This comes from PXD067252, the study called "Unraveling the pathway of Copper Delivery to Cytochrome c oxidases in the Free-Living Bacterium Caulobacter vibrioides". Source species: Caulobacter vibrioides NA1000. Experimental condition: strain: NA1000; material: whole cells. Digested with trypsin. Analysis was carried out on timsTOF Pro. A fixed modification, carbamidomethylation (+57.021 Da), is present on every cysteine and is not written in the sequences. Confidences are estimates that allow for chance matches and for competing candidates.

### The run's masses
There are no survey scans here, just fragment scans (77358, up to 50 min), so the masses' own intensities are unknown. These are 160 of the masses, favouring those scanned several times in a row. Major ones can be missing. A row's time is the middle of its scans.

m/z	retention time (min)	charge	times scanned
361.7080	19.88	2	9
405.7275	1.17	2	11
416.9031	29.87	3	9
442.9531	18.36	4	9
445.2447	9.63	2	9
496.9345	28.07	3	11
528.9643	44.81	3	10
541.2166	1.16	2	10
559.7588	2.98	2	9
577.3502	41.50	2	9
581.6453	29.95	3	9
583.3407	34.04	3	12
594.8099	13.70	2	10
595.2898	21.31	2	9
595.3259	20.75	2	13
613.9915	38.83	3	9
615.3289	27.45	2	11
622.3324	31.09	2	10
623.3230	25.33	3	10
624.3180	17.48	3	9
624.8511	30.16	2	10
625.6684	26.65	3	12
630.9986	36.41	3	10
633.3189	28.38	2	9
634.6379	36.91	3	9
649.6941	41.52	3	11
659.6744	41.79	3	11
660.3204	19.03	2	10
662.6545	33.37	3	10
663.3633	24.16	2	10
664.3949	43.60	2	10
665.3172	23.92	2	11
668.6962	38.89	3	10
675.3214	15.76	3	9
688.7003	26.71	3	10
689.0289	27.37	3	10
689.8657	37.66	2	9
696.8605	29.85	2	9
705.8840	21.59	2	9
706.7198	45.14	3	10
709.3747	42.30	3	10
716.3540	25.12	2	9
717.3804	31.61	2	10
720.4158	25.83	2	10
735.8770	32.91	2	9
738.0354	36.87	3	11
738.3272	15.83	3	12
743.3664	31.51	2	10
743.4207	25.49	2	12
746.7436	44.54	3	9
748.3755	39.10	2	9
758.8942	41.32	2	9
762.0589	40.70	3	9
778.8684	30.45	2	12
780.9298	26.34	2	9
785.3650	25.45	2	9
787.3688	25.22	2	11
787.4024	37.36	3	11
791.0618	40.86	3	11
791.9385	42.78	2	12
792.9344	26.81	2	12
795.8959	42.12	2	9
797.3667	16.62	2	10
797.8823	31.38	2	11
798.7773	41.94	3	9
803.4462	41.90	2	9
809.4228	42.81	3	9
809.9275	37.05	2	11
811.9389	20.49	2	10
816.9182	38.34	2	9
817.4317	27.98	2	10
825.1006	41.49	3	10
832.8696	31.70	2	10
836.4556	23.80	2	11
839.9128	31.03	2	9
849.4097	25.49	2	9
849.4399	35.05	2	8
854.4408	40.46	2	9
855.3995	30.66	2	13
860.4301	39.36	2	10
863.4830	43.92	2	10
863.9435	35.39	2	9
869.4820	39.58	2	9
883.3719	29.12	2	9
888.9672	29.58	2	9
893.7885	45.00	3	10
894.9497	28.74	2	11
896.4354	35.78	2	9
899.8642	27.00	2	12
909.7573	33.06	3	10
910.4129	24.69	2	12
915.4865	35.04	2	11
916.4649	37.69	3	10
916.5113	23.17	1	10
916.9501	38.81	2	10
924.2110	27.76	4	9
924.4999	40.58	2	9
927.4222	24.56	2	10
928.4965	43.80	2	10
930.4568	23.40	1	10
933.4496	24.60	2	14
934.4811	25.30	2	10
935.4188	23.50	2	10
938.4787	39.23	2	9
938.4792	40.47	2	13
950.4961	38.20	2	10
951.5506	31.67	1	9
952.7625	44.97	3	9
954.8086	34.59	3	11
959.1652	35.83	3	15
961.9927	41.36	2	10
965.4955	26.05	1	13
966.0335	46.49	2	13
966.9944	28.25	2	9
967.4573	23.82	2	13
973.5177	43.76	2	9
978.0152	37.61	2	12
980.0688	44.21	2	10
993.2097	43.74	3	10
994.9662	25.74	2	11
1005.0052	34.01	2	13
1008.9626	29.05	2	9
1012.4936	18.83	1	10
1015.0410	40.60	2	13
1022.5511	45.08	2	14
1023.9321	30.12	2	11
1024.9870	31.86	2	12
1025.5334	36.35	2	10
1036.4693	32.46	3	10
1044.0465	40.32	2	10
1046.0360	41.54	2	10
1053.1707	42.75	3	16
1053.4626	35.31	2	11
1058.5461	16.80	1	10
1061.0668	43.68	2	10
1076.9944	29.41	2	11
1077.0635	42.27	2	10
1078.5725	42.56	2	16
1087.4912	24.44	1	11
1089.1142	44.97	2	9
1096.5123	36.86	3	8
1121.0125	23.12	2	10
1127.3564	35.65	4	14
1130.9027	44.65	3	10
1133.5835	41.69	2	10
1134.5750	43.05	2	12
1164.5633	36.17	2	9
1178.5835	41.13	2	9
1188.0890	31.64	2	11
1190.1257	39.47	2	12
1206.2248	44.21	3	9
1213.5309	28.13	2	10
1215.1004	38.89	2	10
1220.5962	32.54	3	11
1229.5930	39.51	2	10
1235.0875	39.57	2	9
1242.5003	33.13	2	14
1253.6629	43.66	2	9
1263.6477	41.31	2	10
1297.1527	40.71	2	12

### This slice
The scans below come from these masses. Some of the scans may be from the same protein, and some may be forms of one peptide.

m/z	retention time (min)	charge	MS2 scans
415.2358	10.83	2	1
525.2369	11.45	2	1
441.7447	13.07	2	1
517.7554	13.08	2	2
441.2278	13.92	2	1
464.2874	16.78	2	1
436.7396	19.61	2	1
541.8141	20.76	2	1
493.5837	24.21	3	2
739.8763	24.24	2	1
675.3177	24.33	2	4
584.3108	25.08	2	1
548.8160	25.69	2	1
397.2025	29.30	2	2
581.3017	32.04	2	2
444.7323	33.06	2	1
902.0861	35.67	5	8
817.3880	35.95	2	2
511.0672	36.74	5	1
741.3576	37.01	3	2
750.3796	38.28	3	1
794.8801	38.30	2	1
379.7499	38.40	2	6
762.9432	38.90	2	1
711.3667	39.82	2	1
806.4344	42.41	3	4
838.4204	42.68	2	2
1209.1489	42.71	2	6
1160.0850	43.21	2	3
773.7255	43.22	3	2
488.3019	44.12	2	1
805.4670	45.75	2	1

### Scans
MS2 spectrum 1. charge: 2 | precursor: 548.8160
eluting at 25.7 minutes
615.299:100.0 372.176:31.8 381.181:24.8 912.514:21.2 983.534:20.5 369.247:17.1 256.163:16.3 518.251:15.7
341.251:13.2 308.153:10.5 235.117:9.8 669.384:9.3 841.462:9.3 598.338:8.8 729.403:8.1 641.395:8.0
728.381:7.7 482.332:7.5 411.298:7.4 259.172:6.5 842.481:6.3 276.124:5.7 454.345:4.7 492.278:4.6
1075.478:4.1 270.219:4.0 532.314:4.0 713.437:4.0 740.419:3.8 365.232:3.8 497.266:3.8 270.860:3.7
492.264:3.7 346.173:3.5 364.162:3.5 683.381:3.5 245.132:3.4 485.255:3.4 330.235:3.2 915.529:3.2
Top hit: not identified

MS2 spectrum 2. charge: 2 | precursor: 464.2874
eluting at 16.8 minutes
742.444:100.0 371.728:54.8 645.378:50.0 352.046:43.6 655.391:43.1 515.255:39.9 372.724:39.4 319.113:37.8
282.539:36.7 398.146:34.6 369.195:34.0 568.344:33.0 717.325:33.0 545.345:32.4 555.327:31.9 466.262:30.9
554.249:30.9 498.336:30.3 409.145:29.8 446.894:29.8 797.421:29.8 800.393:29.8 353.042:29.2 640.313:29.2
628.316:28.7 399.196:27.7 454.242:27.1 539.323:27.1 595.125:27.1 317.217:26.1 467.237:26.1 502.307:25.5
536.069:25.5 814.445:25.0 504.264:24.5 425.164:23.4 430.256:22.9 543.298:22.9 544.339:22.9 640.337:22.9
Top hit: GKPTVQLGK
Estimated confidence: 85%
Other candidates: none of these, 15%
Source protein: HipB transcriptional regulator (CCNA_00481, A0A0H3C5I2)
Interpreted peaks: 317.22 y3, 371.73 y7 2+, 466.26 b5-NH3, 544.34 y5, 742.44 y7

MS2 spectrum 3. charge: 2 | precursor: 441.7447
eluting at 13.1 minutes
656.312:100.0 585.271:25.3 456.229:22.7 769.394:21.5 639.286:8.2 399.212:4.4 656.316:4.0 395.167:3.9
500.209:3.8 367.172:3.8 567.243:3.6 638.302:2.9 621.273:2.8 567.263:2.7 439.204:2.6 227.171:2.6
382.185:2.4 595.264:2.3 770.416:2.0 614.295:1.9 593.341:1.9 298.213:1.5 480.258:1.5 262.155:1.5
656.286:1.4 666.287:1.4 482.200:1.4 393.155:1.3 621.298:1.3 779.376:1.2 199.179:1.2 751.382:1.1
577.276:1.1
Top hit: LLAEGHSR
Estimated confidence: 99%
Other candidates: none close
Source protein: YjgP/YjgQ family membrane permease (CCNA_01762, A0A0H3C867)
Interpreted peaks: 199.18 a2, 227.17 b2, 262.16 y2, 298.21 b3, 382.19 y3-NH3, 395.17 int AEGH, 399.21 y3, 439.20 y4-NH3, 456.23 y4, 567.26 y5-H2O, 585.27 y5, 638.30 y6-H2O, 639.29 y6-NH3, 656.31 y6, 751.38 y7-H2O, 769.39 y7

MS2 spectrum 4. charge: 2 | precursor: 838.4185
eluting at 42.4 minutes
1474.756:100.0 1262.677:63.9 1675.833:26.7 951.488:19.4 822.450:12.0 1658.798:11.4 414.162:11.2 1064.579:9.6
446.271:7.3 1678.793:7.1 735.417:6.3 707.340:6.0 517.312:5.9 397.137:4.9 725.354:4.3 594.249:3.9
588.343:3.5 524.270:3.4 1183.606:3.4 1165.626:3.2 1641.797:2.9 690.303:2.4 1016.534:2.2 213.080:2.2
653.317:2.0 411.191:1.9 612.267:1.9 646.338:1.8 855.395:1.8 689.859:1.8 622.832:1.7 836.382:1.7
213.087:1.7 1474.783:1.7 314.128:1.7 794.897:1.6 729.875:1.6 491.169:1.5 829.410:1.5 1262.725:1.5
Top hit: SNPDPTLESFAASLAR
Estimated confidence: 99%
Other candidates: none close
Source protein: Small-conductance mechanosensitive channel (mcsS, A0A0H3CDV2)
Interpreted peaks: 213.09 int PD, 397.14 b4-NH3, 411.19 int PDPT, 414.16 b4, 446.27 y4, 517.31 y5, 524.27 y10-NH3 2+, 588.34 y6, 594.25 b6-H2O, 612.27 b6, 622.83 y12-H2O 2+, 653.32 int PDPTLE, 707.34 b7-H2O, 725.35 b7, 735.42 y7, 794.90 y15 2+, 822.45 y8, 829.41 parent-H2O 2+, 836.38 b8-H2O, 951.49 y9, 1064.58 y10, 1165.63 y11, 1262.68 y12, 1474.76 y14, 1675.83 parent

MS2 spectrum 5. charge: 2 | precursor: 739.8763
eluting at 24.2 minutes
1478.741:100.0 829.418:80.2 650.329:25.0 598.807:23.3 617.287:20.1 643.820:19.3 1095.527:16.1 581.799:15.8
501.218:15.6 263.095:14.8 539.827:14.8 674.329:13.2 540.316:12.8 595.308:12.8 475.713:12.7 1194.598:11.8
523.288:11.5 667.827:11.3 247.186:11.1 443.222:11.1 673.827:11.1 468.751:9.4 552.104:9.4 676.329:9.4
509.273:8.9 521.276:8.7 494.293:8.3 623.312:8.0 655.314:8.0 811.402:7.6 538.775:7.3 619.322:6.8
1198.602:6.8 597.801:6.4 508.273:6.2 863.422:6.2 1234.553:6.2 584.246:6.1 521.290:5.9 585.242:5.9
Top hit: GGGIVHEPHSFDVK
Estimated confidence: 99%
Other candidates: none close
Source protein: Cobalt-zinc-cadmium resistance protein czcB (CCNA_02472, A0A0H3CAR0)
Interpreted peaks: 508.27 y4, 521.29 b6, 584.25 int PHSFD, 595.31 y5, 597.80 y10 2+, 617.29 b12 2+, 650.33 b7, 811.40 y7-H2O, 829.42 y7, 1095.53 y9, 1194.60 y10, 1478.74 parent

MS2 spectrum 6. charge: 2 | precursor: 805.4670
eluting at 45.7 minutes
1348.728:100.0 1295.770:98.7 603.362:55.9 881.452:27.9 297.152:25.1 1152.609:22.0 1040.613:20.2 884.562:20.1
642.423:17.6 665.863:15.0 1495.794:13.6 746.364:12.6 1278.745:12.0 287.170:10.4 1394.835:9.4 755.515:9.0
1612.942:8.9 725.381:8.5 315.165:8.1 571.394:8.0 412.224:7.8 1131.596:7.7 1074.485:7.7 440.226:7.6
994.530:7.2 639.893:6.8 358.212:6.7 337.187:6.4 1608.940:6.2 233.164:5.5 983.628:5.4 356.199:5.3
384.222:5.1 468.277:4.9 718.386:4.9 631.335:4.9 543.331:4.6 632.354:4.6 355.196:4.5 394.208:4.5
Top hit: AGSVPNTVELAAVLLR
Estimated confidence: 99%
Other candidates: none close
Source protein: Chemotaxis protein CheA (cheAI, A0A0H3C5E9)
Interpreted peaks: 287.17 a4, 297.15 b4-H2O, 315.17 b4, 384.22 a5, 394.21 b5-H2O, 412.22 b5, 571.39 y5, 642.42 y6, 755.52 y7, 884.56 y8, 983.63 y9, 1278.75 y12-NH3, 1295.77 y12, 1394.84 y13

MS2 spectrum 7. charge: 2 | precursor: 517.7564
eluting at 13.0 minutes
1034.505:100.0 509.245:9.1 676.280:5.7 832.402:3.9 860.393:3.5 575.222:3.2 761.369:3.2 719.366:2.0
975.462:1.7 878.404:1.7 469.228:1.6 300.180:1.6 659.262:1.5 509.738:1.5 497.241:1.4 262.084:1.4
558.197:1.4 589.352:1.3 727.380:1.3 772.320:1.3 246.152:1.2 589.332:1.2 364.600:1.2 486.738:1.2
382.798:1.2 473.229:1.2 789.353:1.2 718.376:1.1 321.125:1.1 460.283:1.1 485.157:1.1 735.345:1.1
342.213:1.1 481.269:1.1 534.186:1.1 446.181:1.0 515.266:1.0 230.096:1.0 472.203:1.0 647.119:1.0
Top hit: RCEETLAR
Estimated confidence: 99%
Other candidates: none close
Source protein: Uncharacterized protein (CCNA_02764, A0A0H3C9X9)
Interpreted peaks: 246.15 y2, 342.21 y3-NH3, 446.18 b3, 460.28 y4, 509.25 parent-NH3 2+, 558.20 b4-NH3, 575.22 b4, 589.33 y5, 676.28 b5, 718.38 y6, 772.32 b6-NH3, 789.35 b6, 832.40 a7, 860.39 b7, 878.40 y7, 1034.51 parent

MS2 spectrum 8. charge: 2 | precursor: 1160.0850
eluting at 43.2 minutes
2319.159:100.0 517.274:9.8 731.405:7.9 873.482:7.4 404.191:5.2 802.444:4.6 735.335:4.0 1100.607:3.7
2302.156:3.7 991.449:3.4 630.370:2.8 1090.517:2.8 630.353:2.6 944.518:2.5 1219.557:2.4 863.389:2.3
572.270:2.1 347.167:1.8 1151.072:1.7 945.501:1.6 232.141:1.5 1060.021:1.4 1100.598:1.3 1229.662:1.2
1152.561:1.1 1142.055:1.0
Top hit: SLEQNYQQVEGVAAATILGDGR
Estimated confidence: 99%
Other candidates: none close
Source protein: Chemotaxis protein CheA (cheAI, A0A0H3C5E9)
Interpreted peaks: 232.14 y2, 347.17 y3, 404.19 y4, 517.27 y5, 572.27 b5, 630.35 y6, 731.41 y7, 735.34 b6, 802.44 y8, 863.39 b7, 873.48 y9, 944.52 y10, 991.45 b8, 1060.02 y20 2+, 1090.52 b9, 1100.61 y12, 1151.07 parent-H2O 2+, 1219.56 b10, 1229.66 y13, 2319.16 parent

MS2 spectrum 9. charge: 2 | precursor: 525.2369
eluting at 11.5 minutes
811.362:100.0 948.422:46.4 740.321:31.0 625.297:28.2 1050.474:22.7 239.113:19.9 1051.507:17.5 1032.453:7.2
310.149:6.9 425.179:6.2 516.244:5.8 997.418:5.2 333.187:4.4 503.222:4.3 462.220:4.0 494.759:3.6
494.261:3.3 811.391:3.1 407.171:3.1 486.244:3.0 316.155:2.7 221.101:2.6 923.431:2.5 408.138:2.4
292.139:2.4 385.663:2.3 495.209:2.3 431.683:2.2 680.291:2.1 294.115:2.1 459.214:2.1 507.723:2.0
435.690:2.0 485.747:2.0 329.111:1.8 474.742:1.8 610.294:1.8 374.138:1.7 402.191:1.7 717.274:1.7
Top hit: THADYESAR
Estimated confidence: 99%
Other candidates: none close
Source protein: Uncharacterized protein (CCNA_01801, A0A0H3CAC3)
Interpreted peaks: 221.10 b2-H2O, 239.11 b2, 292.14 b3-H2O, 310.15 b3, 333.19 y3, 407.17 b4-H2O, 408.14 int DYE, 425.18 b4, 625.30 y5, 717.27 b6, 740.32 y6, 811.36 y7, 948.42 y8

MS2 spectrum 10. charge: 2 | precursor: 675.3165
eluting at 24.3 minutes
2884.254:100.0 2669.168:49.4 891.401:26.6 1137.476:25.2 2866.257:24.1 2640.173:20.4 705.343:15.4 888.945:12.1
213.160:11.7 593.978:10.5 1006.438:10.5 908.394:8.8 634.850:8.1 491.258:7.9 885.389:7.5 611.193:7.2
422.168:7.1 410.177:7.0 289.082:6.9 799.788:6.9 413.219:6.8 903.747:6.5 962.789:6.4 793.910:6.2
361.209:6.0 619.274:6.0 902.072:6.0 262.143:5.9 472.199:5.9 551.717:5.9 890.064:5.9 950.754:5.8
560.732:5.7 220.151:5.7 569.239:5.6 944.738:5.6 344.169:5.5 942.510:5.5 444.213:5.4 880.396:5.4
Top hit: LVMDGENTEVDK
Estimated confidence: 99%
Other candidates: none close
Source protein: Chemotaxis protein CheA (cheAI, A0A0H3C5E9)
Interpreted peaks: 213.16 b2, 262.14 y2, 344.17 y6-H2O 2+, 361.21 y3, 444.21 int NTEV, 560.73 y10-NH3 2+, 569.24 y10 2+, 705.34 y6, 891.40 y8, 1006.44 y9, 1137.48 y10

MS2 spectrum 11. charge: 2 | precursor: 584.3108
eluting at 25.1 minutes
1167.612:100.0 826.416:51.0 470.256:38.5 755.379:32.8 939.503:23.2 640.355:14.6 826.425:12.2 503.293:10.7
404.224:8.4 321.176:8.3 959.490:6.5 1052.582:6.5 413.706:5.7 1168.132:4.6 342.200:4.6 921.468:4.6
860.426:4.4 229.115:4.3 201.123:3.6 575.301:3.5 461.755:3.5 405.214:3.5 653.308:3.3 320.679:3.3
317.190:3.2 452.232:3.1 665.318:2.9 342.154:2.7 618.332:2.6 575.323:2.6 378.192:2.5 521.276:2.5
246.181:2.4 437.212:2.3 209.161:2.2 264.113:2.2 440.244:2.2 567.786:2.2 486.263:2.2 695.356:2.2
Top hit: DILADHVSAAR
Estimated confidence: 99%
Other candidates: none close
Source protein: Chemotaxis protein CheA (cheAI, A0A0H3C5E9)
Interpreted peaks: 201.12 a2, 229.12 b2, 317.19 y3, 320.68 y6 2+, 342.20 b3, 378.19 y7 2+, 404.22 y4, 413.71 y8 2+, 437.21 int LADH, 470.26 y9 2+, 486.26 y5-NH3, 503.29 y5, 575.30 parent-H2O 2+, 640.36 y6, 665.32 b6, 755.38 y7, 826.42 y8, 939.50 y9, 1052.58 y10, 1167.61 parent

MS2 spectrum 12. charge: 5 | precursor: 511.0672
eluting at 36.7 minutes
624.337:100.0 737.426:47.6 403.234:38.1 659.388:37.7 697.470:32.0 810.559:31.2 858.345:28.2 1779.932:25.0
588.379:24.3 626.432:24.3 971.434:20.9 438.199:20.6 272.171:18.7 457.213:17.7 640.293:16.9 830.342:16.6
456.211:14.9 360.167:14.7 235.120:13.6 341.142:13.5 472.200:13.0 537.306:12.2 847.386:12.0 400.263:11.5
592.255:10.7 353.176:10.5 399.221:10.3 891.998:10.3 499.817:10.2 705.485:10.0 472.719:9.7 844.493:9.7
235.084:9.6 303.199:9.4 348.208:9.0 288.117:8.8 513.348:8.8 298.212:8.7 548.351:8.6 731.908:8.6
Top hit: ATDPSPAMPGEGEHHNLLALIKPR
Estimated confidence: 90%
Other candidates: none close
Source protein: Small-conductance mechanosensitive channel (mcsS, A0A0H3CDV2)
Interpreted peaks: 272.17 y2, 288.12 b3, 298.21 int LLA, 341.14 int PGEG, 400.26 y3, 472.20 b5, 513.35 y4, 626.43 y5, 640.29 b7, 697.47 y6, 810.56 y7

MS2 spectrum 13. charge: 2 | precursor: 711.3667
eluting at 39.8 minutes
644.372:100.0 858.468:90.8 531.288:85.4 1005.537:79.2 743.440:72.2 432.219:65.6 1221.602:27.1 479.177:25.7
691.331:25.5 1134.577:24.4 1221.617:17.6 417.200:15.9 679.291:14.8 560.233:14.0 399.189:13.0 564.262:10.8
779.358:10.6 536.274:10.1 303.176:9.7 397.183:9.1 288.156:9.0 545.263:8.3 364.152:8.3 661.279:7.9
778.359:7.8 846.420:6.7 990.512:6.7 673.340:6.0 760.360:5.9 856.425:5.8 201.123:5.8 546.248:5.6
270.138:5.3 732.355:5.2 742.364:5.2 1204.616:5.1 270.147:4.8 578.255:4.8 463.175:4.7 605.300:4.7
Top hit: SLSEFDVLVEQR
Estimated confidence: 99%
Other candidates: none close
Source protein: YjgP/YjgQ family membrane permease (CCNA_01762, A0A0H3C867)
Interpreted peaks: 201.12 b2, 270.15 b3-H2O, 288.16 b3, 303.18 y2, 364.15 int SEF, 399.19 b4-H2O, 417.20 b4, 432.22 y3, 479.18 int SEFD, 531.29 y4, 536.27 a5, 546.25 b5-H2O, 564.26 b5, 644.37 y5, 661.28 b6-H2O, 679.29 b6, 743.44 y6, 778.36 b7, 858.47 y7, 990.51 b9, 1005.54 y8, 1134.58 y9, 1221.62 y10

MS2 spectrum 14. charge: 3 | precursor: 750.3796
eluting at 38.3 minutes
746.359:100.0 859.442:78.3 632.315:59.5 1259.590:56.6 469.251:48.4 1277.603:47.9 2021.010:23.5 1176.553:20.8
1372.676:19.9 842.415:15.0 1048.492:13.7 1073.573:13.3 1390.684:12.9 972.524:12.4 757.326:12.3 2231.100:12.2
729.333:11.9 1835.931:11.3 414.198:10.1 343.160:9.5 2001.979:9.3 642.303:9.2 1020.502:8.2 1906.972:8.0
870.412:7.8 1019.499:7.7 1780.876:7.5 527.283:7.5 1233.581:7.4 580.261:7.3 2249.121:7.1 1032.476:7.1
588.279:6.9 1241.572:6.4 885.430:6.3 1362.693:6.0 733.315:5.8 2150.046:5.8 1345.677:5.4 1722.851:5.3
Top hit: no reliable match

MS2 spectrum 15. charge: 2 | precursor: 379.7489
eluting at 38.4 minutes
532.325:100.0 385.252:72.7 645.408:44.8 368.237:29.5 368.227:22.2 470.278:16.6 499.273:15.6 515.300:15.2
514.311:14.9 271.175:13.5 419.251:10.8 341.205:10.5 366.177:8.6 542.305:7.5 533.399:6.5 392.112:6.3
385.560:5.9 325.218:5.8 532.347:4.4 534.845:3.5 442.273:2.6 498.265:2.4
Top hit: ILSAARK
Estimated confidence: 55%
Other candidates: none of these, 45%
Source protein: a variant or close relative of RNA-binding protein, YlxR family (CCNA_00042, A0A0H3C2L2), if the peptide is right
Interpreted peaks: 385.25 b4, 514.31 y5-H2O, 515.30 y5-NH3, 532.33 y5, 645.41 y6

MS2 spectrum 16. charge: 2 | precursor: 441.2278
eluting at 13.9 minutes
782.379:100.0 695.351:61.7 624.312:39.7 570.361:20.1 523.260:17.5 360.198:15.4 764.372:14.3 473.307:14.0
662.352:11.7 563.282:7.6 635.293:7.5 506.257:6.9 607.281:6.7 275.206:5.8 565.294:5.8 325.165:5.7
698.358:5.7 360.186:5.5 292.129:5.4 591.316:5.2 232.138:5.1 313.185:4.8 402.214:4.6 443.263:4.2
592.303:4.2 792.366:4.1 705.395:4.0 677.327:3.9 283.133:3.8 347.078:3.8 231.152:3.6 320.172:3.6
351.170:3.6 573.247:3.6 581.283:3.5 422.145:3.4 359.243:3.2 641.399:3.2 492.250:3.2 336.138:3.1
Top hit: VSATYQGR
Estimated confidence: 99%
Other candidates: none close
Source protein: Cobalt-zinc-cadmium resistance protein czcB (CCNA_02472, A0A0H3CAR0)
Interpreted peaks: 232.14 y2, 292.13 int YQ, 360.20 y3, 523.26 y4, 607.28 y5-NH3, 624.31 y5, 677.33 y6-H2O, 695.35 y6, 764.37 y7-H2O, 782.38 y7

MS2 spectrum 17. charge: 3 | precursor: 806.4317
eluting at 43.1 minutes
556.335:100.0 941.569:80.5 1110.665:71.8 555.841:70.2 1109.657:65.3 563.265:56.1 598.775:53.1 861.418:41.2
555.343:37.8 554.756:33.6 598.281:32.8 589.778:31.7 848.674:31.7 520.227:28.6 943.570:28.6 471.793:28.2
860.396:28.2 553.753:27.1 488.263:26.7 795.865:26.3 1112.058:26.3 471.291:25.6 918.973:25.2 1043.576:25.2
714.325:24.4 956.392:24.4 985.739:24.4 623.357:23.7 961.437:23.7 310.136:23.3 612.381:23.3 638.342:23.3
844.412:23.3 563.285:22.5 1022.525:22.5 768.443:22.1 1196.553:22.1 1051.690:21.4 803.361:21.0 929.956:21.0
Top hit: VESSESLQTYAIPAPISGVIVEK
Estimated confidence: 60%
Other candidates: none of these, 40%
Source protein: Cobalt-zinc-cadmium resistance protein czcB (CCNA_02472, A0A0H3CAR0), if the peptide is right
Interpreted peaks: 471.29 y9 2+, 471.79 y9 2+ 13C, 714.33 b7-H2O, 860.40 b8, 941.57 y9, 961.44 b9, 1109.66 y11, 1110.67 y11 13C

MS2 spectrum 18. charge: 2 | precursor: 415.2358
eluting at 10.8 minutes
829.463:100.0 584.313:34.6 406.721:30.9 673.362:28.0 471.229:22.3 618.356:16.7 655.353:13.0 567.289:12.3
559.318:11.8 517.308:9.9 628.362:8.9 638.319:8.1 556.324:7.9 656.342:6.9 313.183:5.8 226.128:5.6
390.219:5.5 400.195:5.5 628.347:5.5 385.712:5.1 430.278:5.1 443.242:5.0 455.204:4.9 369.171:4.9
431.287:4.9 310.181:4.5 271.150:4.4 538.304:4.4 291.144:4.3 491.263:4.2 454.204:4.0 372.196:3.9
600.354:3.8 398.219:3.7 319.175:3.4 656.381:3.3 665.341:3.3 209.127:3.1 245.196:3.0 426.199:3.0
Top hit: RNEALAR
Estimated confidence: 99%
Other candidates: none close
Source protein: 5-methylcytosine-specific restriction enzyme MRR (CCNA_00658, A0A0H3C4A5)
Interpreted peaks: 271.15 b2, 319.18 b6-H2O 2+, 372.20 a3, 400.20 b3, 406.72 parent-NH3 2+, 430.28 y4, 454.20 b4-NH3, 471.23 b4, 559.32 y5, 567.29 b5-NH3, 584.31 b5, 638.32 b6-NH3, 655.35 b6, 656.34 y6-NH3, 673.36 y6, 829.46 parent

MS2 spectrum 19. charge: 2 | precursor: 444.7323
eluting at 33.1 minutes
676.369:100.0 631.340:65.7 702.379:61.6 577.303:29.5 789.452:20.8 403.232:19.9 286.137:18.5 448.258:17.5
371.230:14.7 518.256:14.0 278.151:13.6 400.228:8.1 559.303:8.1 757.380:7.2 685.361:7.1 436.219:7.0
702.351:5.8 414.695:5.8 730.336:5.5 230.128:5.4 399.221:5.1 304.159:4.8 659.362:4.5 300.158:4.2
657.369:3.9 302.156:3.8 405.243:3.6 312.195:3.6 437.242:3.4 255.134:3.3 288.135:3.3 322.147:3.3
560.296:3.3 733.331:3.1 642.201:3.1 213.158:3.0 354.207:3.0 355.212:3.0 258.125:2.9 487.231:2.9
Top hit: WALDVER
Estimated confidence: 99%
Other candidates: none close
Source protein: RNA-binding protein, YlxR family (CCNA_00042, A0A0H3C2L2)
Interpreted peaks: 230.13 a2, 258.13 b2, 300.16 int ALD, 304.16 y2, 399.22 int ALDV, 403.23 y3, 436.22 parent-NH3 2+, 518.26 y4, 631.34 y5, 685.36 y6-NH3, 702.38 y6
Likely interfering peptide: VIVEGLMK, 2+, precursor 444.76. Ions: 213.16 b2, 278.15 y2, 448.26 y4, 577.30 y5, 676.37 y6, 789.45 y7

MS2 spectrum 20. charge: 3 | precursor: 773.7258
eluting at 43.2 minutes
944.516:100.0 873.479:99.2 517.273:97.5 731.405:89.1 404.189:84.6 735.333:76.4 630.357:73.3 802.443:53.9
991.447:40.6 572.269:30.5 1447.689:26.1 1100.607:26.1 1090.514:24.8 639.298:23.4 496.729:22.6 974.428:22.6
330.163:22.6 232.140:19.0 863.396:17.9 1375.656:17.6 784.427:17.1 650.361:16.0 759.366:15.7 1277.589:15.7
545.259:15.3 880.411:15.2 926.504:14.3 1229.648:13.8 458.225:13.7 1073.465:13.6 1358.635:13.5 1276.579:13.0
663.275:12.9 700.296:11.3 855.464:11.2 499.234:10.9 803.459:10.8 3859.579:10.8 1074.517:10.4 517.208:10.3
The same neutral mass as scan 8, in a different charge state and at about the same time. Shared peaks include that scan's y5, y6, y7, y8, y9, y10, y12 and y13.
Top hit: SLEQNYQQVEGVAAATILGDGR
Estimated confidence: 99%
Other candidates: none close
Source protein: Chemotaxis protein CheA (cheAI, A0A0H3C5E9)
Interpreted peaks: 232.14 y2, 330.16 b3, 404.19 y4, 458.23 b4, 517.27 y5, 572.27 b5, 630.36 y6, 731.41 y7, 735.33 b6, 784.43 y8-H2O, 802.44 y8, 855.46 y9-H2O, 863.40 b7, 873.48 y9, 926.50 y10-H2O, 944.52 y10, 974.43 b8-NH3, 991.45 b8, 1090.51 b9, 1100.61 y12, 1229.65 y13, 1276.58 b11, 1277.59 b11 13C, 1375.66 b12

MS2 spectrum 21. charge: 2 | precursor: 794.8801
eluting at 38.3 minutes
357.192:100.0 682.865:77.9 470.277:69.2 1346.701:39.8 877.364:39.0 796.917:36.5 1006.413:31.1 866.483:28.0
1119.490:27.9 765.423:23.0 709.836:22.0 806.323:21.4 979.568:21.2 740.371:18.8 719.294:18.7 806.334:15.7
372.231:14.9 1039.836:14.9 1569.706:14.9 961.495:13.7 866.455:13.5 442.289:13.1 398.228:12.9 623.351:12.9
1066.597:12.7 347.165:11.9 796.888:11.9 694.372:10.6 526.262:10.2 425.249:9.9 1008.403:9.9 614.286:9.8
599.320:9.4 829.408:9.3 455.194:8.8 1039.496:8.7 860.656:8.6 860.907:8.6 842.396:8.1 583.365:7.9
Top hit: VAWLIEASDGAEDGR
Estimated confidence: 99%
Other candidates: none close
Source protein: RNA-binding protein, YlxR family (CCNA_00042, A0A0H3C2L2)
Interpreted peaks: 347.17 y3, 357.19 b3, 470.28 b4, 583.37 b5, 709.84 y13 2+, 719.29 y7, 765.42 b7-H2O, 806.32 y8, 877.36 y9, 1006.41 y10, 1119.49 y11

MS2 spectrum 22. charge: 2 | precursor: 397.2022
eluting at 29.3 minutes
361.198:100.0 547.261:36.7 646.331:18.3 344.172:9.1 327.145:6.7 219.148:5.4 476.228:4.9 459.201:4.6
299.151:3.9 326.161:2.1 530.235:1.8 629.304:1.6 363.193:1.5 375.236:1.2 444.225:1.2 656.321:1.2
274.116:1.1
Top hit: no confident match

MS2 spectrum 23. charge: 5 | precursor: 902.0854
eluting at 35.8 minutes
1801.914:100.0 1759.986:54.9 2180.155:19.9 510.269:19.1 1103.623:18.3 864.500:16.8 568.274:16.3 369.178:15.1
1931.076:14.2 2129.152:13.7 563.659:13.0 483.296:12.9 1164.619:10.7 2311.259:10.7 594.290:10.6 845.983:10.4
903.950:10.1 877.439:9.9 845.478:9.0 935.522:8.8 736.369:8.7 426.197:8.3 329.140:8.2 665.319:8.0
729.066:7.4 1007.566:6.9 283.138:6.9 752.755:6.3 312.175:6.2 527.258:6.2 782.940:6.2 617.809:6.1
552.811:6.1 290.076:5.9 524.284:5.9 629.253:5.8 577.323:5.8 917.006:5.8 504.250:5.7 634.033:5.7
Top hit: unidentified

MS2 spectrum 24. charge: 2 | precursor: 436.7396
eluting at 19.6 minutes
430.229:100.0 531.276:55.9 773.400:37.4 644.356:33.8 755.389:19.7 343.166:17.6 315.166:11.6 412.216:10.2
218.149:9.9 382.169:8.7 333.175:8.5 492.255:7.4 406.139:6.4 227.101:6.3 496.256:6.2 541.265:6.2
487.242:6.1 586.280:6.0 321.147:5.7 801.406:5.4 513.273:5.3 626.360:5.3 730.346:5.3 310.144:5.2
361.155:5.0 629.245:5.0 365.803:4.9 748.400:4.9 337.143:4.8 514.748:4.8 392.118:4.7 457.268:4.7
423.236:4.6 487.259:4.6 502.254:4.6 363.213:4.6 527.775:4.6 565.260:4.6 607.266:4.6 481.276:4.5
Top hit: VEITPEGK
Estimated confidence: 99%
Other candidates: none close
Source protein: Cobalt-zinc-cadmium resistance protein czcB (CCNA_02472, A0A0H3CAR0)
Interpreted peaks: 227.10 int PE, 315.17 y3-H2O, 333.18 y3, 412.22 y4-H2O, 430.23 y4, 513.27 y5-H2O, 531.28 y5, 644.36 y6, 755.39 y7-H2O, 773.40 y7

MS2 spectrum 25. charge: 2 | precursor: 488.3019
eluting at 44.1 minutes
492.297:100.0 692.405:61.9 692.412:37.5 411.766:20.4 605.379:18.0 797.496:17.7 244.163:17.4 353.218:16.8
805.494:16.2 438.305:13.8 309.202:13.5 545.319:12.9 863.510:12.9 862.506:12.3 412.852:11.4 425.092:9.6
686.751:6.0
Top hit: LGLSLGLFR
Estimated confidence: 99%
Other candidates: none close
Source protein: TonB-dependent receptor (CCNA_00700, A0A0H3C632)
Interpreted peaks: 353.22 b4-H2O, 492.30 y4, 605.38 y5, 692.41 y6, 805.49 y7

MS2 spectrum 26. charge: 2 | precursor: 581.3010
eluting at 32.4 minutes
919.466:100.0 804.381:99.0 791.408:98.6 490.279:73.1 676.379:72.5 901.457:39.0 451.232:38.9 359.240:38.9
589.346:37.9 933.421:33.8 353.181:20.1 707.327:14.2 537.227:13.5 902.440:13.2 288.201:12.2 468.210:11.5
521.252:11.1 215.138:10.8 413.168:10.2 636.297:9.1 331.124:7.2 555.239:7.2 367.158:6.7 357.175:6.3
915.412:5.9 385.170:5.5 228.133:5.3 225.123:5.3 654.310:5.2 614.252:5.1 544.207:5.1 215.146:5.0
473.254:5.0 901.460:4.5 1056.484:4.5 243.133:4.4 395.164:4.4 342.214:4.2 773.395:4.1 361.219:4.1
Top hit: EIQDSVMAIR
Estimated confidence: 99%
Other candidates: none close
Source protein: Chemotaxis protein CheA (cheAI, A0A0H3C5E9)
Interpreted peaks: 215.14 a2, 225.12 b2-H2O, 243.13 b2, 288.20 y2, 331.12 int QDS, 342.21 y3-NH3, 353.18 b3-H2O, 359.24 y3, 451.23 y8-H2O 2+, 468.21 b4-H2O, 473.25 y4-NH3, 490.28 y4, 555.24 b5-H2O, 589.35 y5, 654.31 b6-H2O, 676.38 y6, 773.40 y7-H2O, 791.41 y7, 901.46 y8-H2O, 902.44 y8-NH3, 919.47 y8
Likely interfering peptide: NIEPWCVSR, 2+, precursor 580.78. Ions: 228.13 b2, 357.18 b3, 361.22 y3, 521.25 y4, 707.33 y5, 804.38 y6, 933.42 y7

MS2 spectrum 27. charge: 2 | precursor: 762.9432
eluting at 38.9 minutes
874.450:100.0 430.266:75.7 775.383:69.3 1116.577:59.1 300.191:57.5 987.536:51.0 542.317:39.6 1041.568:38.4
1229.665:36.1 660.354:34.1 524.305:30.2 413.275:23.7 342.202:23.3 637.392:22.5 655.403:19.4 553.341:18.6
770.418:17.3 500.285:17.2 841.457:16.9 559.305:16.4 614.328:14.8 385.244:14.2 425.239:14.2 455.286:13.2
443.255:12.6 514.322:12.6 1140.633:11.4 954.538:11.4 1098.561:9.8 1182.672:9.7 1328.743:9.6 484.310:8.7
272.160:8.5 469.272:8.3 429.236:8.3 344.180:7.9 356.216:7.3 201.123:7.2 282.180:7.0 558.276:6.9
Top hit: TGLLVSIAGVNGPAQK
Estimated confidence: 99%
Other candidates: none close
Source protein: 5-methylcytosine-specific restriction enzyme MRR (CCNA_00658, A0A0H3C4A5)
Interpreted peaks: 272.16 b3, 385.24 b4, 443.26 y4, 484.31 b5, 500.29 y5, 553.34 b6-H2O, 614.33 y6, 770.42 y8, 841.46 y9, 954.54 y10, 1041.57 y11, 1140.63 y12

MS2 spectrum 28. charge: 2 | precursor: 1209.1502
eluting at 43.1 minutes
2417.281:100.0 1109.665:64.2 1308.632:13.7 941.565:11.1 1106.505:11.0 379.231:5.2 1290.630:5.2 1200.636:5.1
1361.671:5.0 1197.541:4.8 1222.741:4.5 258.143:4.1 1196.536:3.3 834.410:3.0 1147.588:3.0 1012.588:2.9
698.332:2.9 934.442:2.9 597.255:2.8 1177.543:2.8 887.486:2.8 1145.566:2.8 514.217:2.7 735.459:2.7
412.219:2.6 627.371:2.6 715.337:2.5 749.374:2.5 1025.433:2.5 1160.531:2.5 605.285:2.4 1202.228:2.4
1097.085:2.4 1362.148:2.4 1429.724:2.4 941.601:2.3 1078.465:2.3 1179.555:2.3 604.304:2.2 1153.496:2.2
Top hit: VESSESLQTYAIPAPISGVIVEK
Estimated confidence: 60%
Other candidates: none of these, 40%
Source protein: Cobalt-zinc-cadmium resistance protein czcB (CCNA_02472, A0A0H3CAR0), if the peptide is right
Interpreted peaks: 258.14 y2-H2O, 514.22 b5-H2O, 627.37 y6-NH3, 941.57 y9, 1106.51 b10-H2O, 1109.67 y11, 1177.54 b11-H2O, 1200.64 parent-NH3 2+, 1222.74 y12, 1290.63 b12-H2O, 1308.63 b12, 2417.28 parent

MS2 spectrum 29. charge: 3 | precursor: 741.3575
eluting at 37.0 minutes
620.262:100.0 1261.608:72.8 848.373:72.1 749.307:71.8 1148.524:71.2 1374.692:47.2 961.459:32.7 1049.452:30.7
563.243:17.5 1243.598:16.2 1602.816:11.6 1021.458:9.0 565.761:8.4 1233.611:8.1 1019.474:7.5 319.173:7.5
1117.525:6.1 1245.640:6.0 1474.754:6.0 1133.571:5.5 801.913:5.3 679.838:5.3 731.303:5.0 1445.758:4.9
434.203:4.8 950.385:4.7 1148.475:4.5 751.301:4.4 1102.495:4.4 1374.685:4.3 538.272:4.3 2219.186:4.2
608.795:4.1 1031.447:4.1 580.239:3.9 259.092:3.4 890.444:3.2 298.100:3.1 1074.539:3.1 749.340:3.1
Top hit: EESPHPTDGVVLLVEGEDGSR
Estimated confidence: 99%
Other candidates: none close
Source protein: Chemotaxis protein CheA (cheAI, A0A0H3C5E9)
Interpreted peaks: 259.09 b2, 319.17 y3, 434.20 y4, 563.24 y5, 565.76 b11-H2O 2+, 580.24 b5, 620.26 y6, 731.30 y7-H2O, 749.31 y7, 801.91 b15 2+, 848.37 y8, 890.44 y17 2+, 950.39 b9, 961.46 y9, 1021.46 a10, 1031.45 b10-H2O, 1049.45 b10, 1074.54 y10, 1148.52 b11, 1233.61 a12, 1243.60 b12-H2O, 1261.61 b12, 1374.69 b13, 1602.82 b15

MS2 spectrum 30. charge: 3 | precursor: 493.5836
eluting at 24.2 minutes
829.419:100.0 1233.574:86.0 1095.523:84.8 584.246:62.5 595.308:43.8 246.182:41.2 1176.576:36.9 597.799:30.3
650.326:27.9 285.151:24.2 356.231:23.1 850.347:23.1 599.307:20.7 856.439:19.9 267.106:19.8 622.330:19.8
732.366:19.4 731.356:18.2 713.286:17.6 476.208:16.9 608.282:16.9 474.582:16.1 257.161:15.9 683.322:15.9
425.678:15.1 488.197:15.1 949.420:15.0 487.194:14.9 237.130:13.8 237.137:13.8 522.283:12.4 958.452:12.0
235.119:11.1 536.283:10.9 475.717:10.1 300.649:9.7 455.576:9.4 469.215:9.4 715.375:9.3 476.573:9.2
The same neutral mass as scan 5, at another charge and at about the same time. The peaks in common include that scan's b7, y5, y7, y9 and y10 2+.
Top hit: GGGIVHEPHSFDVK
Estimated confidence: 99%
Other candidates: none close
Source protein: Cobalt-zinc-cadmium resistance protein czcB (CCNA_02472, A0A0H3CAR0)
Interpreted peaks: 235.12 int PH, 237.14 int VH, 246.18 y2, 257.16 a4, 267.11 int HE, 285.15 b4, 487.19 int HSFD, 584.25 int PHSFD, 595.31 y5, 597.80 y10 2+, 608.28 b12-H2O 2+, 622.33 a7, 650.33 b7, 732.37 y6, 829.42 y7, 958.45 y8, 1095.52 y9, 1176.58 y10-H2O, 1233.57 b12

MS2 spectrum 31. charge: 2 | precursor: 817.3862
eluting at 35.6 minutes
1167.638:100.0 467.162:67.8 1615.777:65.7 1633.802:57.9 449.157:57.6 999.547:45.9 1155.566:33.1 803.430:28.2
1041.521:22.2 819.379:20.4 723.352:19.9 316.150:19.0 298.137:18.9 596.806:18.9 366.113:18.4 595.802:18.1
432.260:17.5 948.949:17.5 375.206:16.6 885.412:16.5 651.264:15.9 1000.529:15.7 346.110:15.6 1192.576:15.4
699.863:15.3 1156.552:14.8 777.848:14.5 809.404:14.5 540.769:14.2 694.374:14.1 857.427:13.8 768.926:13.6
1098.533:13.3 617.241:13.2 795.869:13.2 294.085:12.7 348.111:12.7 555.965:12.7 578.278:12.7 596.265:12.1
Top hit: DSLYGGGGAYNFGTVR
Estimated confidence: 90%
Other candidates: none close
Source protein: TonB-dependent receptor (CCNA_00700, A0A0H3C632)
Interpreted peaks: 298.14 b3-H2O, 316.15 b3, 432.26 y4, 540.77 y11-H2O 2+, 578.28 y12 2+, 1041.52 y10, 1098.53 y11, 1155.57 y12

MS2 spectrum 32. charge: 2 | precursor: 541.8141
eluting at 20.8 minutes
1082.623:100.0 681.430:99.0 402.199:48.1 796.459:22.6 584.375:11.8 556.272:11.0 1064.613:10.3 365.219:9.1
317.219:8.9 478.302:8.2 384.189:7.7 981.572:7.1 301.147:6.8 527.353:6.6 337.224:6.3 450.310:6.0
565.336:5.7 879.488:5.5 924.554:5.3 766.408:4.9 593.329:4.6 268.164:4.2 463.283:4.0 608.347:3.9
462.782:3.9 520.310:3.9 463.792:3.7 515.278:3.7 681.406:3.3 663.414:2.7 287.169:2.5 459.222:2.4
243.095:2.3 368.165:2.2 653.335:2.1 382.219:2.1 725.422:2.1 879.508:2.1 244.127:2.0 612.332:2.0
Top hit: TGKDPGPLLGK
Estimated confidence: 99%
Other candidates: none close
Source protein: 5-methylcytosine-specific restriction enzyme MRR (CCNA_00658, A0A0H3C4A5)
Interpreted peaks: 268.16 int GPL, 287.17 b3, 317.22 y3, 365.22 int PGPL, 384.19 b4-H2O, 402.20 b4, 462.78 y9 2+, 463.28 y9 2+ 13C, 478.30 int PGPLL, 527.35 y5, 556.27 b6, 584.38 y6, 653.34 b7, 681.43 y7, 766.41 b8, 796.46 y8, 879.49 b9, 924.55 y9, 981.57 y10, 1082.62 parent

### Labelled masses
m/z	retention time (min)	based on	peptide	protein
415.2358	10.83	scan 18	RNEALAR	5-methylcytosine-specific restriction enzyme MRR (A0A0H3C4A5)
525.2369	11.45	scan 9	THADYESAR	Uncharacterized protein (A0A0H3CAC3)
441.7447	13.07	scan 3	LLAEGHSR	YjgP/YjgQ family membrane permease (A0A0H3C867)
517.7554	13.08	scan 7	RCEETLAR	Uncharacterized protein (A0A0H3C9X9)
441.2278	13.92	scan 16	VSATYQGR	Cobalt-zinc-cadmium resistance protein czcB (A0A0H3CAR0)
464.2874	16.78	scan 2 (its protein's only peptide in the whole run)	GKPTVQLGK	HipB transcriptional regulator (A0A0H3C5I2) (rests on one peptide)
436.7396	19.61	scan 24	VEITPEGK	Cobalt-zinc-cadmium resistance protein czcB (A0A0H3CAR0)
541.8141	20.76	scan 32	TGKDPGPLLGK	5-methylcytosine-specific restriction enzyme MRR (A0A0H3C4A5)
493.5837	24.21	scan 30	GGGIVHEPHSFDVK	Cobalt-zinc-cadmium resistance protein czcB (A0A0H3CAR0)
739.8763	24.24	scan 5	GGGIVHEPHSFDVK	Cobalt-zinc-cadmium resistance protein czcB (A0A0H3CAR0)
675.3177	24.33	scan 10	LVMDGENTEVDK	cheAI
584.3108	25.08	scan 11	DILADHVSAAR	cheAI
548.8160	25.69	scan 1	not assigned	-
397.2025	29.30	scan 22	not assigned	-
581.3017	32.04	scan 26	EIQDSVMAIR	cheAI
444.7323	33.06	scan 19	WALDVER	RNA-binding protein, YlxR family (A0A0H3C2L2)
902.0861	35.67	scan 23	not assigned	-
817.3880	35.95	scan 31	DSLYGGGGAYNFGTVR	TonB-dependent receptor (A0A0H3C632)
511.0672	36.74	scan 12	ATDPSPAMPGEGEHHNLLALIKPR	mcsS
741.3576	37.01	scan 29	EESPHPTDGVVLLVEGEDGSR	cheAI
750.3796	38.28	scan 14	not assigned	-
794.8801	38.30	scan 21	VAWLIEASDGAEDGR	RNA-binding protein, YlxR family (A0A0H3C2L2)
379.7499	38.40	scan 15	ILSAARK (uncertain)	a variant or close relative of RNA-binding protein, YlxR family (A0A0H3C2L2), if the peptide is right
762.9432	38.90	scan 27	TGLLVSIAGVNGPAQK	5-methylcytosine-specific restriction enzyme MRR (A0A0H3C4A5)
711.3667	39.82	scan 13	SLSEFDVLVEQR	YjgP/YjgQ family membrane permease (A0A0H3C867)
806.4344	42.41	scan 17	VESSESLQTYAIPAPISGVIVEK (uncertain)	Cobalt-zinc-cadmium resistance protein czcB (A0A0H3CAR0), if the peptide is right
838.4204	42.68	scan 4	SNPDPTLESFAASLAR	mcsS
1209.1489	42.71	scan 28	VESSESLQTYAIPAPISGVIVEK (uncertain)	Cobalt-zinc-cadmium resistance protein czcB (A0A0H3CAR0), if the peptide is right
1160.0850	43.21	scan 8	SLEQNYQQVEGVAAATILGDGR	cheAI
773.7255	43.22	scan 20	SLEQNYQQVEGVAAATILGDGR	cheAI
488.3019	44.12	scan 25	LGLSLGLFR	TonB-dependent receptor (A0A0H3C632)
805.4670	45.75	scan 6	AGSVPNTVELAAVLLR	cheAI

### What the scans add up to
- Scans 3 and 13: 2 peptides of YjgP/YjgQ family membrane permease (CCNA_01762, A0A0H3C867). These scans cover residues 32-43 and 270-277 of its 379 residues.
- Scans 4 and 12: 2 peptides of Small-conductance mechanosensitive channel (mcsS, A0A0H3CDV2). These scans cover residues 72-87 and 290-313 of its 328 residues.
- Scans 5, 16, 24 and 30: 3 peptides of Cobalt-zinc-cadmium resistance protein czcB (CCNA_02472, A0A0H3CAR0). These scans cover residues 118-139 and 184-191 of its 420 residues. Scans 17 and 28 may belong here too.
- Scans 6, 8, 10, 11, 20, 26 and 29: 6 peptides of Chemotaxis protein CheA (cheAI, A0A0H3C5E9). These scans cover residues 77-92, 95-105, 414-423, 451-462, 671-691 and 709-730 of its 762 residues.
- Scans 18, 27 and 32: 3 peptides of 5-methylcytosine-specific restriction enzyme MRR (CCNA_00658, A0A0H3C4A5). These scans cover residues 144-150, 157-167 and 282-297 of its 347 residues.
- Scans 19 and 21: 2 peptides of RNA-binding protein, YlxR family (CCNA_00042, A0A0H3C2L2). These scans cover residues 128-142 and 190-196 of its 216 residues. Scan 15 may belong here too.
- Scans 25 and 31: 2 peptides of TonB-dependent receptor (CCNA_00700, A0A0H3C632). These scans cover residues 247-255 and 321-336 of its 641 residues.